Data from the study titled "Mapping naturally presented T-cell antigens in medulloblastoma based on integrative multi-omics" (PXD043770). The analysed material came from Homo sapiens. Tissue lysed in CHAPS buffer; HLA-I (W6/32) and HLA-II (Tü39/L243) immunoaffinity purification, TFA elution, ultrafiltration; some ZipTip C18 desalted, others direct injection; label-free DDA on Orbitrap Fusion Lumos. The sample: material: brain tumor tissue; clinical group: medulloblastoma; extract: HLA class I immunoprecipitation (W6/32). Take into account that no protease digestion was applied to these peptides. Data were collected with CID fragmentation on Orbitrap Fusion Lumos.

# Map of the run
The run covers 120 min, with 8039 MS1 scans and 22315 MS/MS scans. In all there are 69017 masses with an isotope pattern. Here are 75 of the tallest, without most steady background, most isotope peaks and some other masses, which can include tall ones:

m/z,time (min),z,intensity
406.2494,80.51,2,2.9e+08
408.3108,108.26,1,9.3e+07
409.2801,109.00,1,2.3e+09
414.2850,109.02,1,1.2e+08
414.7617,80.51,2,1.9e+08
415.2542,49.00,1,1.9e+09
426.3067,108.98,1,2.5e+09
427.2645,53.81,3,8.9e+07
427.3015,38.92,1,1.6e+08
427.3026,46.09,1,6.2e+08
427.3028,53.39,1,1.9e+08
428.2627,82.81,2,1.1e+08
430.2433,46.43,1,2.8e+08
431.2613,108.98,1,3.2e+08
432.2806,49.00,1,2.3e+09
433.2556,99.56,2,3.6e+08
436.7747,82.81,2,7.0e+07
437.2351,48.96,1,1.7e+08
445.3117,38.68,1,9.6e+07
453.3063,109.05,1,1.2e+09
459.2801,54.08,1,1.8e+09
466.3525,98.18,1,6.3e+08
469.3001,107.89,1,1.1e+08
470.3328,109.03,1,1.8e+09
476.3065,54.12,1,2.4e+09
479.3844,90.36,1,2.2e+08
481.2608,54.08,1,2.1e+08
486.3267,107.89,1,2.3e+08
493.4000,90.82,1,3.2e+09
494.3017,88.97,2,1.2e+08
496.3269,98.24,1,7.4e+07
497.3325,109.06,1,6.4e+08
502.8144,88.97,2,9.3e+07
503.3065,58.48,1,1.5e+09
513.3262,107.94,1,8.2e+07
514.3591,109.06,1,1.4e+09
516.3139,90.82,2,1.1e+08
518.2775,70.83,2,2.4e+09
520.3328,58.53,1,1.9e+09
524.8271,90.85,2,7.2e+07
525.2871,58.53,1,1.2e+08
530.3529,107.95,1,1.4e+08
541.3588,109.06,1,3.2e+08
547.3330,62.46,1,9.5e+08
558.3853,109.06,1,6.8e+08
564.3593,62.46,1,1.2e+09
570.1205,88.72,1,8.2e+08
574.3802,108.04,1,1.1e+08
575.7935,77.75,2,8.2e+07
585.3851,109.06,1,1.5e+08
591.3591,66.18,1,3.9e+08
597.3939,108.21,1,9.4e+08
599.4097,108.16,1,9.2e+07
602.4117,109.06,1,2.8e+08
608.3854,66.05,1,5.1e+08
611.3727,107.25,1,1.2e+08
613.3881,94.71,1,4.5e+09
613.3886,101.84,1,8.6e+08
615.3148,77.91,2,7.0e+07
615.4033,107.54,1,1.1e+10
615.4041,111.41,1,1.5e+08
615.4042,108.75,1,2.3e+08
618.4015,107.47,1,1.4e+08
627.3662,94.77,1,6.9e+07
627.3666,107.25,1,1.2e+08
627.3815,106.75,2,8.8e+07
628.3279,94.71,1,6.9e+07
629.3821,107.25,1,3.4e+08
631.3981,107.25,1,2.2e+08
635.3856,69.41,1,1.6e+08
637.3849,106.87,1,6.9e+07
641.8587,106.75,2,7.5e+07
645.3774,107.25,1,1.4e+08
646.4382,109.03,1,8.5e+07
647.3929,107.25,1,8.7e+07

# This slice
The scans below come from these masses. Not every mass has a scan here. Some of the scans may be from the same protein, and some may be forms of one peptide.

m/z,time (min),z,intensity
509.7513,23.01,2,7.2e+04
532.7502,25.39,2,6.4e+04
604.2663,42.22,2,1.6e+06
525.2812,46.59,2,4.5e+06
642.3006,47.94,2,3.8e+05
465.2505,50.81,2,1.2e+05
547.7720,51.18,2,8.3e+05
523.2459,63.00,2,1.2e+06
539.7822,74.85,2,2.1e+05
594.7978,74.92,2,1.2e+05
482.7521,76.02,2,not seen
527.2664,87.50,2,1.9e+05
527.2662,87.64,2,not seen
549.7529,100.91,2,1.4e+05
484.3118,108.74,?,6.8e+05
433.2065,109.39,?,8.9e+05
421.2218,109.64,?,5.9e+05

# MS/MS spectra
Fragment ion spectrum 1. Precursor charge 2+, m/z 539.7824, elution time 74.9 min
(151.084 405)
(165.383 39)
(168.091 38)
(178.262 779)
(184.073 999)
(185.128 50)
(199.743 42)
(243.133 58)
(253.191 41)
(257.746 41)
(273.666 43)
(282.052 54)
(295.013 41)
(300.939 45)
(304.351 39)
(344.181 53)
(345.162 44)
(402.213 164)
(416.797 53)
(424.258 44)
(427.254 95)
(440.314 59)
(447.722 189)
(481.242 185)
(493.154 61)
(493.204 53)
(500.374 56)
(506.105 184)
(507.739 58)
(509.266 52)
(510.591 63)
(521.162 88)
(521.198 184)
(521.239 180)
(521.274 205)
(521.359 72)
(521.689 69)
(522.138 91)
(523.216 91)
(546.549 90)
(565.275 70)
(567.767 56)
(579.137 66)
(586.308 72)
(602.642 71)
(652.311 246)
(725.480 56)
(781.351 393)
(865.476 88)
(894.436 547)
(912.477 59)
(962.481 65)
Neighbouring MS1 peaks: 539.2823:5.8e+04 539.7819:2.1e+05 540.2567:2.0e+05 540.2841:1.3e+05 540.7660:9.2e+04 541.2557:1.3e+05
Peak annotations:
894.436,y7
781.351,y6
652.311,y5
447.722,y7^2+
481.242,b8^2+
402.213,y3
427.254,b4
565.275,y4
185.128,b2
Ranking:
1. ALLESYFHV (very strong, 99%)
Protein: Neurobeachin-like protein 2 (NBEAL2, Q6ZNJ1)

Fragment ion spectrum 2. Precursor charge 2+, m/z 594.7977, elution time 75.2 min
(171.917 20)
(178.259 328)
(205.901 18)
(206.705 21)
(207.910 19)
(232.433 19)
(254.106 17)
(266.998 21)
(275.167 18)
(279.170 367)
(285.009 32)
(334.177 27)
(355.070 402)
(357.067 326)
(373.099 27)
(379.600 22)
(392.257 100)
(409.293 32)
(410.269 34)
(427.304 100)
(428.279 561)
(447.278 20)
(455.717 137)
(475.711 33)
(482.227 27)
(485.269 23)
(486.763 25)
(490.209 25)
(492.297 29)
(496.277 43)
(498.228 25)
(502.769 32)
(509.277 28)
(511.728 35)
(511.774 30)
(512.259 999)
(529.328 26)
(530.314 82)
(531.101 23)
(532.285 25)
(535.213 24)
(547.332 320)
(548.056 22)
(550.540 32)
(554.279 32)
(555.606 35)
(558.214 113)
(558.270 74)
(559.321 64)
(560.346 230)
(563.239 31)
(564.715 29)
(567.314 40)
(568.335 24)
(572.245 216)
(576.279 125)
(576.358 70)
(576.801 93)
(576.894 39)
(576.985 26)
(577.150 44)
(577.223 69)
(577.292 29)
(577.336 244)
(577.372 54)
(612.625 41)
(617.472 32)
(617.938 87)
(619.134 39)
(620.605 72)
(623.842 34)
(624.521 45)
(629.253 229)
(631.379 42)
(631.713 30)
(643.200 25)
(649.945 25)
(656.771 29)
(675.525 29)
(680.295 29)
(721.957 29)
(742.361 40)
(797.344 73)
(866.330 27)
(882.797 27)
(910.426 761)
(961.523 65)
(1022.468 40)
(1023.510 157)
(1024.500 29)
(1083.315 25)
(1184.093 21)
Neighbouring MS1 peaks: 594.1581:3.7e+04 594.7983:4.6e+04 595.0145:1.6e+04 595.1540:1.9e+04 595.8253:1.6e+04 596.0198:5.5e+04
Peak annotations:
910.426,b9
279.170,y2
560.346,y5
629.253,b6
1023.510,b10
558.214,b5
392.257,y3
797.344,b8
631.379,y6
Ranking:
1. QEQGDAPAILF (very strong, 99%)
Protein: HLA class II histocompatibility antigen, DM alpha chain (HLA-DMA, P28067)

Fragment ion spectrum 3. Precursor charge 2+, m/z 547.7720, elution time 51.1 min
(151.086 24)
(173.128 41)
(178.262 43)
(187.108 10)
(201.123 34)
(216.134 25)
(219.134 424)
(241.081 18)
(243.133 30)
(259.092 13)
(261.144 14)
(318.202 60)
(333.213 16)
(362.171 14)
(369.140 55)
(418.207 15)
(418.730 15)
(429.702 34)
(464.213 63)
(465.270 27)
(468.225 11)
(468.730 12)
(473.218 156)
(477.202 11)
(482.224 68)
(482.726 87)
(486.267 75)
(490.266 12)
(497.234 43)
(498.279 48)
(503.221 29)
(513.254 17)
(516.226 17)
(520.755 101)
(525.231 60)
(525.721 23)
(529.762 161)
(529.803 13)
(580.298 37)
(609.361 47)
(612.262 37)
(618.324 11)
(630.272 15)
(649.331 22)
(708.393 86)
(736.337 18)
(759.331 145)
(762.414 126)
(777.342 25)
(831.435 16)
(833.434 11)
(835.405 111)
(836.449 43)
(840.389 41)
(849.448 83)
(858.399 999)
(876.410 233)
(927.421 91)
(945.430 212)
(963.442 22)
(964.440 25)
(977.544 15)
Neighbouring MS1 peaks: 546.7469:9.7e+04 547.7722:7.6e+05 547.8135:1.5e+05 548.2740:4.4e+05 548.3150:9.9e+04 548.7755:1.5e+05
Peak annotations:
858.399,b7-H2O
219.134,y2
876.410,b7
945.430,b8-H2O
473.218,b8-H2O^2+
759.331,b6-H2O
708.393,y6
482.224,b8^2+
318.202,y3
369.140,b3-H2O
836.449,y7
497.234,b4-H2O
580.298,y5
612.262,b5-H2O
201.123,y2-H2O
429.702,b7-H2O^2+
465.270,y4
964.440,b8 isotope
777.342,b6
963.442,b8
241.081,b2-H2O
418.730,y7^2+
630.272,b5
362.171,int DFV
259.092,b2
490.266,int KDFV
187.108,int VS
Ranking:
1. EEQKDFVSL (very strong, 99%)
Protein: Serine palmitoyltransferase 2 (SPTLC2, O15270)

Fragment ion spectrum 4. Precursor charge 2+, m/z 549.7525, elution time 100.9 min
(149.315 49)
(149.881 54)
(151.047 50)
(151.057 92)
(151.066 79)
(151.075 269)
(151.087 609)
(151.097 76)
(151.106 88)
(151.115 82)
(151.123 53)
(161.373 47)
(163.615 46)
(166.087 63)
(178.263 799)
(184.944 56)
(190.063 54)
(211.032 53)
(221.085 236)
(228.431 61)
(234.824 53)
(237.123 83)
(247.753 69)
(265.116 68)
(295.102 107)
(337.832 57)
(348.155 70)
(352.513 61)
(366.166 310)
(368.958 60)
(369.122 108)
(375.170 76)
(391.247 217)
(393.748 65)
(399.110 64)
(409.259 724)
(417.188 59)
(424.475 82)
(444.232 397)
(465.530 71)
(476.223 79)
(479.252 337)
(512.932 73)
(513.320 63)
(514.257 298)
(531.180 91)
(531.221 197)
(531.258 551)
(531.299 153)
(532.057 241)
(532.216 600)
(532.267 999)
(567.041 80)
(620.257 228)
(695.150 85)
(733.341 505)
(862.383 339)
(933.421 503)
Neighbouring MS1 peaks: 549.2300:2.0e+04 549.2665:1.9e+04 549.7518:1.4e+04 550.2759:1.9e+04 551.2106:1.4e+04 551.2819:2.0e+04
Peak annotations:
733.341,b6
933.421,b8
862.383,b7
479.252,y4
366.166,y3
620.257,b5
237.123,y2
348.155,y3-H2O
166.087,y1
Ranking:
1. DEIDFLEAF (very strong, 99%)
Protein: ATPase family gene 2 protein homolog B (AFG2B, Q9BVQ7)

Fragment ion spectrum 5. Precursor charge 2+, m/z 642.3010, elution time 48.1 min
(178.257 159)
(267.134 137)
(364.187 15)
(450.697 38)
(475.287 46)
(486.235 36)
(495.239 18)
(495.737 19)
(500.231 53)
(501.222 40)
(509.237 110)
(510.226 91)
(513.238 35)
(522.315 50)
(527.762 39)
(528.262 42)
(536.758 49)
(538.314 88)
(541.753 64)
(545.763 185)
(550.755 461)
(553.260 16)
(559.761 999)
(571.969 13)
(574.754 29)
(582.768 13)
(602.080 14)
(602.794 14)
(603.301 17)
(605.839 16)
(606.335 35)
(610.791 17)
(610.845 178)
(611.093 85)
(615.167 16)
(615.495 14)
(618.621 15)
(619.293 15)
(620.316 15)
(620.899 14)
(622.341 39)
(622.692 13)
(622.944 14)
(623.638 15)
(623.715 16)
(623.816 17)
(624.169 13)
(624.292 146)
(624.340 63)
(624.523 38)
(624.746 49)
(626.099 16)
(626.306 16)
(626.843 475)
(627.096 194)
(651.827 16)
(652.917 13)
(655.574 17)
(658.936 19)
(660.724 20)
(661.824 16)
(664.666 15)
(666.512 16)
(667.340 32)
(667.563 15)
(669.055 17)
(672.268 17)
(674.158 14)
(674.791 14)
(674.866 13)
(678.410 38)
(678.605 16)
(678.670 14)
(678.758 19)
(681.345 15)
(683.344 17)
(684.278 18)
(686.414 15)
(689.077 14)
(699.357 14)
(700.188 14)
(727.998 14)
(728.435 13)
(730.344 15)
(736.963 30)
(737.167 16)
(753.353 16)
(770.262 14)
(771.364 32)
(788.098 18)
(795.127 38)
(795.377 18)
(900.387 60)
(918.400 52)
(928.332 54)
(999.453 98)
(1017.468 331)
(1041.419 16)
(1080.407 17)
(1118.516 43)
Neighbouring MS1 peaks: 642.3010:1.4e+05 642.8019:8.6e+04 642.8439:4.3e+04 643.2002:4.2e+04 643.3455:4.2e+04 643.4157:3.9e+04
Peak annotations:
559.761,b9^2+
550.755,b9-H2O^2+
1017.468,b8
267.134,y2
509.237,b8^2+
999.453,b8-H2O
900.387,b7-H2O
500.231,b8-H2O^2+
918.400,b7
1118.516,b9
450.697,b7-H2O^2+
513.238,y4
771.364,b6
753.353,b6-H2O
Ranking:
1. EEQRVEM[+15.9949]VTF (strong, 90%)
Protein: Protein TAMALIN (TAMALIN, Q7Z6J2)

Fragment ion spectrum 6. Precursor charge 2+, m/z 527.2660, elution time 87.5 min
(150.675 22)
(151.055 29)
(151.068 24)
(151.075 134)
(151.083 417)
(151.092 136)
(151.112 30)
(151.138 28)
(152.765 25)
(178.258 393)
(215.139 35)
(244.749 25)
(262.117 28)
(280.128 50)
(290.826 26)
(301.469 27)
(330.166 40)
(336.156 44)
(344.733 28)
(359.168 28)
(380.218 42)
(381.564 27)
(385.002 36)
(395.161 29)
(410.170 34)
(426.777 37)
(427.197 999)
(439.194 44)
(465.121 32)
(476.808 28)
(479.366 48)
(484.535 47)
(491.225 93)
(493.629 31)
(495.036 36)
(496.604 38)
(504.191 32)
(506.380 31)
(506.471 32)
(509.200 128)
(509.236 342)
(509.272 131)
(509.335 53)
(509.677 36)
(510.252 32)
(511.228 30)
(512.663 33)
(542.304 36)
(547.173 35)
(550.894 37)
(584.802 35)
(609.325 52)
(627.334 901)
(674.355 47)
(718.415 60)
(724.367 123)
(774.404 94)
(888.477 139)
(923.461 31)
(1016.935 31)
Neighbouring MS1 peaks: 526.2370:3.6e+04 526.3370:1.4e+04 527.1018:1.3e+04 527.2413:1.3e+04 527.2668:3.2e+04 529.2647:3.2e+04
Peak annotations:
427.197,y3
627.334,b6
724.367,y6
774.404,b7
609.325,b6-H2O
280.128,y2
330.166,b3
215.139,a2
410.170,y3-NH3
262.117,y2-H2O
Ranking:
1. LESPSIFNF (strong, 90%)
Protein: La-related protein 4B (LARP4B, Q92615)

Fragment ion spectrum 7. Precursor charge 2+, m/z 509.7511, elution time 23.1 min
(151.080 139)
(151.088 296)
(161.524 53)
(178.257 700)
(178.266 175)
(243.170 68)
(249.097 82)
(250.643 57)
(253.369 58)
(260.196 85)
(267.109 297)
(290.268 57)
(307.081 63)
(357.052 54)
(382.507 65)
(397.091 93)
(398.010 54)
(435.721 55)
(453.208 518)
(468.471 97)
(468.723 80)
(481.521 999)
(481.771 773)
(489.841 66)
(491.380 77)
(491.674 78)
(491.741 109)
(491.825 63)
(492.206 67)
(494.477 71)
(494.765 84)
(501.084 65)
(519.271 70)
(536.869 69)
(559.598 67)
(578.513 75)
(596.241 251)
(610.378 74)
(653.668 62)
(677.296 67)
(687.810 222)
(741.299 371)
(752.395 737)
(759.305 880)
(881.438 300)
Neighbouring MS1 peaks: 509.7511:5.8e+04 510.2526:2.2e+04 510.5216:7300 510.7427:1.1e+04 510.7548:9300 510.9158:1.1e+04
Peak annotations:
759.305,b7
752.395,y7
741.299,b7-H2O
881.438,y8
267.109,b2
596.241,b6
260.196,y2
249.097,b2-H2O
243.170,y2-NH3
Ranking:
1. HEGGQSYKI (very strong, 99%)
Protein: Fibronectin (FN1, P02751)

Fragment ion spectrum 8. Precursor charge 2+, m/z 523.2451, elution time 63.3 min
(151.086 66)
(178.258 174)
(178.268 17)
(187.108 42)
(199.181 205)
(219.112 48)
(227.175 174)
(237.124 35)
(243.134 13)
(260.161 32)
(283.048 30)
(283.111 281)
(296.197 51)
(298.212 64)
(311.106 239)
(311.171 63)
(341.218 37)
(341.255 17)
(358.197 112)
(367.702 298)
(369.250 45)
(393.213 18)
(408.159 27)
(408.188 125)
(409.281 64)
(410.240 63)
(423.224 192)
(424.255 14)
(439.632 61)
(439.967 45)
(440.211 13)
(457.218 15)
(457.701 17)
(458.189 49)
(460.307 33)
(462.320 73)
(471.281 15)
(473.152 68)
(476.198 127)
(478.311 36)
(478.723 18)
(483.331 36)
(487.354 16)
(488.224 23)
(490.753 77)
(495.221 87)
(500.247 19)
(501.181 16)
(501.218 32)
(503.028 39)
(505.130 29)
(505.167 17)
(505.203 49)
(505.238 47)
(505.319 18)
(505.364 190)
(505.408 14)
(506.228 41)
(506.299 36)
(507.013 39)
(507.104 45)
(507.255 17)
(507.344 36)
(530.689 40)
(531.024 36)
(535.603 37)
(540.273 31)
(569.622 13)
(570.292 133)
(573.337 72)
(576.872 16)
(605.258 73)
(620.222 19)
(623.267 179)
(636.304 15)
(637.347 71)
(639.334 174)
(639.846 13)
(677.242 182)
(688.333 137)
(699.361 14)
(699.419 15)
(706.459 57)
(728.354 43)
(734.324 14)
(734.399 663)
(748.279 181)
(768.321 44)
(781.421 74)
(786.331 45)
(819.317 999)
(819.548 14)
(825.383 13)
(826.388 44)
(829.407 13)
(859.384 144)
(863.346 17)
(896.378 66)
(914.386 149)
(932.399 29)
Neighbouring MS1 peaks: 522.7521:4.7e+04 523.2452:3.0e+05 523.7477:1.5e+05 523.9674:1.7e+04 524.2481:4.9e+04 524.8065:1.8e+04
Peak annotations:
423.224,y3
623.267,b6
914.386,b8
570.292,y4
476.198,b5
605.258,b6-H2O
896.378,b8-H2O
458.189,b5-H2O
786.331,b7
768.321,b7-H2O
728.354,y6
260.161,y2
829.407,y7
243.134,y2-NH3
Ranking:
1. SETGTFYQI (strong, 90%)
Protein: Fibronectin (FN1, P02751)

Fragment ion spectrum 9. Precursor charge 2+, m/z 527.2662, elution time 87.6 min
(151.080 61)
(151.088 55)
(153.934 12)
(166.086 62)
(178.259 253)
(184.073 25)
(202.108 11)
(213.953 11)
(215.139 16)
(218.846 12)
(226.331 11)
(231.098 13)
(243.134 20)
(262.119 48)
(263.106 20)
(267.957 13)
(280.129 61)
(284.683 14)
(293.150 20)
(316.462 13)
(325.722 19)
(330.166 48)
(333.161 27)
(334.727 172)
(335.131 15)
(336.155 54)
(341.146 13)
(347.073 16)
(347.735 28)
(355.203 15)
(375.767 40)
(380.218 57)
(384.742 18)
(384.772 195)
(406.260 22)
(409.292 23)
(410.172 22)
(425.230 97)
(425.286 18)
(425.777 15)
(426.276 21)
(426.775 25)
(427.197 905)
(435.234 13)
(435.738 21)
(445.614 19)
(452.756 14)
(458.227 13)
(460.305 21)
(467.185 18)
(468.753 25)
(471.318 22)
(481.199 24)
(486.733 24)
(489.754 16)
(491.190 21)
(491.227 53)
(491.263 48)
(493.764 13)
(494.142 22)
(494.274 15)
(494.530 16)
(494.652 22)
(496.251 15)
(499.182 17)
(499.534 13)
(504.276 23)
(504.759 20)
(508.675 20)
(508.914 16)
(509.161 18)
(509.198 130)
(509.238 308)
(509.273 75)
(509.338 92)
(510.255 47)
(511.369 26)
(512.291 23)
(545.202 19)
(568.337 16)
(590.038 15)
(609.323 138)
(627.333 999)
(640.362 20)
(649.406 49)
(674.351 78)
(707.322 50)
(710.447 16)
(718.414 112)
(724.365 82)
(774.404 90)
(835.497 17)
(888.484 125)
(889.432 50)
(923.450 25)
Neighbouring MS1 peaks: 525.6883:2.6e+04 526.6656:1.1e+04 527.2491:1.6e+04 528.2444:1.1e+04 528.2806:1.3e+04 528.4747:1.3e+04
Same precursor as scan 6 and at about the same time. Recurring here: that scan's b3, b6, b7, y2, y3 and y6.
Peak annotations:
627.333,b6
427.197,y3
609.323,b6-H2O
774.404,b7
724.365,y6
166.086,y1
280.129,y2
262.119,y2-H2O
330.166,b3
410.172,y3-NH3
243.134,b2
263.106,y2-NH3
215.139,a2
Ranking:
1. LESPSIFNF (very strong, 99%)
Protein: La-related protein 4B (LARP4B, Q92615)

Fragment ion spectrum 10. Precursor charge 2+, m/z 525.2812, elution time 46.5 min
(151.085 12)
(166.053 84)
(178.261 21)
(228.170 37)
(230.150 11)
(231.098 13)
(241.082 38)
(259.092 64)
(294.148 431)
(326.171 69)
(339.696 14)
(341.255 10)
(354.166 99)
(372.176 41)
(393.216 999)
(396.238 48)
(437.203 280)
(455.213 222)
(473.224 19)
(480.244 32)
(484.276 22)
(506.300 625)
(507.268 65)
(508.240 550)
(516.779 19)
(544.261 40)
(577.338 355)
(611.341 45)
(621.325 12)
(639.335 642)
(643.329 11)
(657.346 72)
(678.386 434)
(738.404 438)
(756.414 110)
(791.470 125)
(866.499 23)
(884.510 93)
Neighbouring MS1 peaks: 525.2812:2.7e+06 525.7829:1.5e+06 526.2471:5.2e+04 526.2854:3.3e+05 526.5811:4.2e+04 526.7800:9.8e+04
Peak annotations:
393.216,y3
639.335,b6-H2O
506.300,y4
738.404,b7-H2O
678.386,y6
294.148,y2
577.338,y5
455.213,b4-H2O
791.470,y7
756.414,b7
354.166,b3-H2O
884.510,b8
166.053,y1
657.346,b6
259.092,b2
396.238,y7^2+
372.176,b3
544.261,b5
241.082,b2-H2O
228.170,int VK
866.499,b8-H2O
473.224,b4
339.696,y6^2+
231.098,a2
230.150,y2-CH4SO
341.255,int IVK
Ranking:
1. EEITAIVKM[+15.9949] (very strong, 99%)
Protein: Arf-GAP with Rho-GAP domain, ANK repeat and PH domain-containing protein 1 (ARAP1, Q96P48)

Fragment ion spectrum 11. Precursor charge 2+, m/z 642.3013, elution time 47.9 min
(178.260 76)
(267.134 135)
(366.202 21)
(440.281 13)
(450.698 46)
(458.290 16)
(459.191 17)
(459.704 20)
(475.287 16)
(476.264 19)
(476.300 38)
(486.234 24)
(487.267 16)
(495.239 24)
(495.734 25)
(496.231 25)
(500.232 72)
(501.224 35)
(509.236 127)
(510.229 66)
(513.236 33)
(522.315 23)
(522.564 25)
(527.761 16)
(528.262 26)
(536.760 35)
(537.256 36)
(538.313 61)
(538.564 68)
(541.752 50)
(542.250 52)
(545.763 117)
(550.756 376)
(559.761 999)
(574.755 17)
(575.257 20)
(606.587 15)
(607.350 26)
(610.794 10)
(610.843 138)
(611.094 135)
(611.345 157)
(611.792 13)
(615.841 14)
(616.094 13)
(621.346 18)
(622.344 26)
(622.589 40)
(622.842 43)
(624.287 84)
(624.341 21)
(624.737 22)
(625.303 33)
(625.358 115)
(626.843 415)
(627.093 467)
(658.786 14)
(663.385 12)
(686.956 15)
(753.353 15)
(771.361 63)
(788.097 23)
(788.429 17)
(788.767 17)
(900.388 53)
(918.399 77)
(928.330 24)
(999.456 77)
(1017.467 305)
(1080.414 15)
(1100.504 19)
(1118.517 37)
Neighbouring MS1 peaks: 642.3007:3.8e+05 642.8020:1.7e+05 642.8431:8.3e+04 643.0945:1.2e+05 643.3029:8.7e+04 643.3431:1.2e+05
Same precursor as scan 5 and at about the same time. Recurring here: that scan's b6, b7, b8, b8^2+, b9, b9^2+, y2 and y4.
Peak annotations:
559.761,b9^2+
550.756,b9-H2O^2+
1017.467,b8
267.134,y2
509.236,b8^2+
918.399,b7
999.456,b8-H2O
500.232,b8-H2O^2+
771.361,b6
900.388,b7-H2O
450.698,b7-H2O^2+
1118.517,b9
513.236,y4
366.202,y3
459.704,b7^2+
1100.504,b9-H2O
753.353,b6-H2O
Ranking:
1. EEQRVEM[+15.9949]VTF (strong, 90%)
Protein: Protein TAMALIN (TAMALIN, Q7Z6J2)

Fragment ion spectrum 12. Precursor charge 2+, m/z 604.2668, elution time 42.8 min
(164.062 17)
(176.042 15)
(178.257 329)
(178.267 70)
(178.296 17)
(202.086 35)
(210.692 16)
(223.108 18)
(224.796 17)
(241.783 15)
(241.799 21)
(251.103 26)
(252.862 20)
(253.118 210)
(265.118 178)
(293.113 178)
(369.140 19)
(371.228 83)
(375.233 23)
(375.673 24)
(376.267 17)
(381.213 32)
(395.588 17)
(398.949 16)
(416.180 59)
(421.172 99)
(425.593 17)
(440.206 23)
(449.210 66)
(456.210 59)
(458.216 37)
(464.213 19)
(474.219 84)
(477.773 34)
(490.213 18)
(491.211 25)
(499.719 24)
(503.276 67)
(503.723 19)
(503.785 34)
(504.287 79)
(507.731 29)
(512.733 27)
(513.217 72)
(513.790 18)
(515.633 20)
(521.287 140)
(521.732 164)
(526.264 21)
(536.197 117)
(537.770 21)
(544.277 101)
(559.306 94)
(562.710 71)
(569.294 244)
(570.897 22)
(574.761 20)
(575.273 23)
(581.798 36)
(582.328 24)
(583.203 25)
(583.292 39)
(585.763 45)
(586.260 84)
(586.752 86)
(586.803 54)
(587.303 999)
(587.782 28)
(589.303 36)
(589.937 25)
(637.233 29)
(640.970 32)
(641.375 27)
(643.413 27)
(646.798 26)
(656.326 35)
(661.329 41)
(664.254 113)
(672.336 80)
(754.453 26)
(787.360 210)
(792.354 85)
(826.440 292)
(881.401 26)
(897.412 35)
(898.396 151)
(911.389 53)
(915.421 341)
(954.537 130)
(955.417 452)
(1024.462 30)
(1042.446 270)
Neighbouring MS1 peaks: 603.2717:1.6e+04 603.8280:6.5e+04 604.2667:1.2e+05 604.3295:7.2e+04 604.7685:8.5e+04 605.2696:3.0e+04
Peak annotations:
955.417,b7
915.421,y7
1042.446,b8
253.118,y2
787.360,y6
265.118,a2
293.113,b2
521.732,b8^2+
898.396,y7-NH3
536.197,b4
664.254,b5
544.277,y4
421.172,b3
792.354,b6
672.336,y5
513.217,b8-NH3^2+
449.210,y7-H2O^2+
416.180,y3
458.216,y7^2+
897.412,y7-H2O
251.103,int YS
526.264,y4-H2O
223.108,int YS-CO
Ranking:
1. YEQDQKYSF (very strong, 99%)
Protein: Fibronectin (FN1, P02751)

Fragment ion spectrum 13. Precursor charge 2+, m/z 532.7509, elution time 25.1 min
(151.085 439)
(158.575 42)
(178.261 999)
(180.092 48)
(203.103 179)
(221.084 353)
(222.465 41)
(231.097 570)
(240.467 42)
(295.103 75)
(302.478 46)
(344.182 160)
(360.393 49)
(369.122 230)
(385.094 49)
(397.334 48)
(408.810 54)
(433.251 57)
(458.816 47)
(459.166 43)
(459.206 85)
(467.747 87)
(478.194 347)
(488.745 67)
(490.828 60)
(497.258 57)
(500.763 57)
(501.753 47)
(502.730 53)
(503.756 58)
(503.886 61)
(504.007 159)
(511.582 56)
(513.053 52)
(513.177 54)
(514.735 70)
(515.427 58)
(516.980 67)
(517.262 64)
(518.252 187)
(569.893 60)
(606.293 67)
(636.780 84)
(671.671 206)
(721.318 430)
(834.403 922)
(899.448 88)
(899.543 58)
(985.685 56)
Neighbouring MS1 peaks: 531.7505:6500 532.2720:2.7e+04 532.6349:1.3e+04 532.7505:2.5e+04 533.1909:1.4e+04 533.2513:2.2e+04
Peak annotations:
834.403,y7
231.097,b2
721.318,y6
478.194,y4
203.103,a2
344.182,b3
899.448,b8
459.206,b4
606.293,y5
Ranking:
1. TEIDKPSQM[+15.9949] (very strong, 99%)
Protein: Fibronectin (FN1, P02751)

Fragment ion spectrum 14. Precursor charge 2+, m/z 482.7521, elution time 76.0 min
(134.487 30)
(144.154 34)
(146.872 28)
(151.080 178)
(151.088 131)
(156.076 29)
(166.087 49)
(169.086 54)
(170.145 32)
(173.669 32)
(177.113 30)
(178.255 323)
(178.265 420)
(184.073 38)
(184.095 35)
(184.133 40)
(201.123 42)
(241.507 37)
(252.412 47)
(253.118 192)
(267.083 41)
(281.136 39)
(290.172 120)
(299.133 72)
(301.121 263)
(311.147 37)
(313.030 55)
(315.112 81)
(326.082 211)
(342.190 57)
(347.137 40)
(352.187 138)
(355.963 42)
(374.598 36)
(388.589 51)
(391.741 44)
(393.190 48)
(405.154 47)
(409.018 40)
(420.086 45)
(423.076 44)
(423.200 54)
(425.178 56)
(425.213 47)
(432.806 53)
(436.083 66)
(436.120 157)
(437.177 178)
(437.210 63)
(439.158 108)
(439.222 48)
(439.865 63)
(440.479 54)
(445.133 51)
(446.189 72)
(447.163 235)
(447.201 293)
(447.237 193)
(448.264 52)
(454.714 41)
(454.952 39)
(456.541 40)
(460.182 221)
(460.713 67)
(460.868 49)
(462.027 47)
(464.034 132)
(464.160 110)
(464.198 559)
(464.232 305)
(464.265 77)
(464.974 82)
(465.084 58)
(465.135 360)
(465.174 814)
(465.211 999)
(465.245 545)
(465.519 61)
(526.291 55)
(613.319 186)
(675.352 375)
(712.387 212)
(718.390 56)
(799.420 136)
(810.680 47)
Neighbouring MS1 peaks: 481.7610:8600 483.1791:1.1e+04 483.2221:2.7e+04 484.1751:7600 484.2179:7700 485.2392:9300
Peak annotations:
712.387,b7
253.118,y2
613.319,b6
352.187,y3
799.420,b8
526.291,b5
166.087,y1
439.222,y4
201.123,a2
Ranking:
1. VESPLSVSF (strong, 90%)
Protein: E3 ubiquitin-protein transferase RMND5A (RMND5A, Q9H871) (or a close relative)

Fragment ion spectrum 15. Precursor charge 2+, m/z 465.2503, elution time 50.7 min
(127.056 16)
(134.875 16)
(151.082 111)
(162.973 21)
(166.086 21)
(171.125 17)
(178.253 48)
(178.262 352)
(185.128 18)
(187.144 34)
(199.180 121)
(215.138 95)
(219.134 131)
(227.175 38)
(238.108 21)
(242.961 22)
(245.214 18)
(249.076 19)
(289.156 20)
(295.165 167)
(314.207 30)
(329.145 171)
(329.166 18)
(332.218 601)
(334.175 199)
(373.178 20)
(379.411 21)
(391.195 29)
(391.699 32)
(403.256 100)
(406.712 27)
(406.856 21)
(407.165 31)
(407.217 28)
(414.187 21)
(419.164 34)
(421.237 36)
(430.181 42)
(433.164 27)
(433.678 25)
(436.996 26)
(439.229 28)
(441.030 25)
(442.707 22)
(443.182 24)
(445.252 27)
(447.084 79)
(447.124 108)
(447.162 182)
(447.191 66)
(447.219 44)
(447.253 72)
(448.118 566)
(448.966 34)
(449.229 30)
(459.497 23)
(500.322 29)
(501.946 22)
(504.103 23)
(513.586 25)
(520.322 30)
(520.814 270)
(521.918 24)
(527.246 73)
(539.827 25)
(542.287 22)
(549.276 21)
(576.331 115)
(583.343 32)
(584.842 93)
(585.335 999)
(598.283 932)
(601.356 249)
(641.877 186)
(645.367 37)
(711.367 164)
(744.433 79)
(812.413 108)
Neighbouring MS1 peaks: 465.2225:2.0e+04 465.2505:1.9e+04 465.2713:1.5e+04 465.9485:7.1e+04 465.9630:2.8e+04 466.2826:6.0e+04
Peak annotations:
598.283,b6
332.218,y3
601.356,y6
329.145,b3
711.367,b7
219.134,y2
812.413,b8
403.256,y4
527.246,b5
583.343,y6-H2O
314.207,y3-H2O
Ranking:
1. AEQPTALTV (very strong, 99%)
Protein: Neurobeachin-like protein 2 (NBEAL2, Q6ZNJ1)

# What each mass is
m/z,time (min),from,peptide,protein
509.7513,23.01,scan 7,HEGGQSYKI,FN1
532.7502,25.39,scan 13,TEIDKPSQM[+15.9949],FN1
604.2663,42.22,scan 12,YEQDQKYSF,FN1
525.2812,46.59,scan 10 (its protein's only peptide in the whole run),EEITAIVKM[+15.9949],ARAP1 (rests on one peptide)
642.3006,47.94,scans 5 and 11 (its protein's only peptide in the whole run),EEQRVEM[+15.9949]VTF,TAMALIN (rests on one peptide)
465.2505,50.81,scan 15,AEQPTALTV,NBEAL2
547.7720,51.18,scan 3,EEQKDFVSL,SPTLC2
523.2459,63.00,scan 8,SETGTFYQI,FN1
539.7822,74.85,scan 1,ALLESYFHV,NBEAL2
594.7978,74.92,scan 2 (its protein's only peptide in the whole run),QEQGDAPAILF,HLA-DMA (rests on one peptide)
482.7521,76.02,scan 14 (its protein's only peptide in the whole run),VESPLSVSF,RMND5A (or a close relative) (rests on one peptide)
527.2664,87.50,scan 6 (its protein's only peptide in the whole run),LESPSIFNF,LARP4B (rests on one peptide)
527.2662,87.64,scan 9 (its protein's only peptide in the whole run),LESPSIFNF,LARP4B (rests on one peptide)
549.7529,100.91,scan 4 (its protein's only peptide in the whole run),DEIDFLEAF,AFG2B (rests on one peptide)
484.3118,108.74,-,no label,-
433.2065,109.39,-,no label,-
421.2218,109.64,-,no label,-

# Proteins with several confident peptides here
- Scans 1 and 15: 2 peptides of Neurobeachin-like protein 2 (NBEAL2, Q6ZNJ1). These scans cover residues 275-283 and 2647-2655 of its 2754 residues.
- Scans 7, 8, 12 and 13: 4 peptides of Fibronectin (FN1, P02751). These scans cover residues 142-150, 392-400, 564-572 and 1631-1639 of its 2477 residues.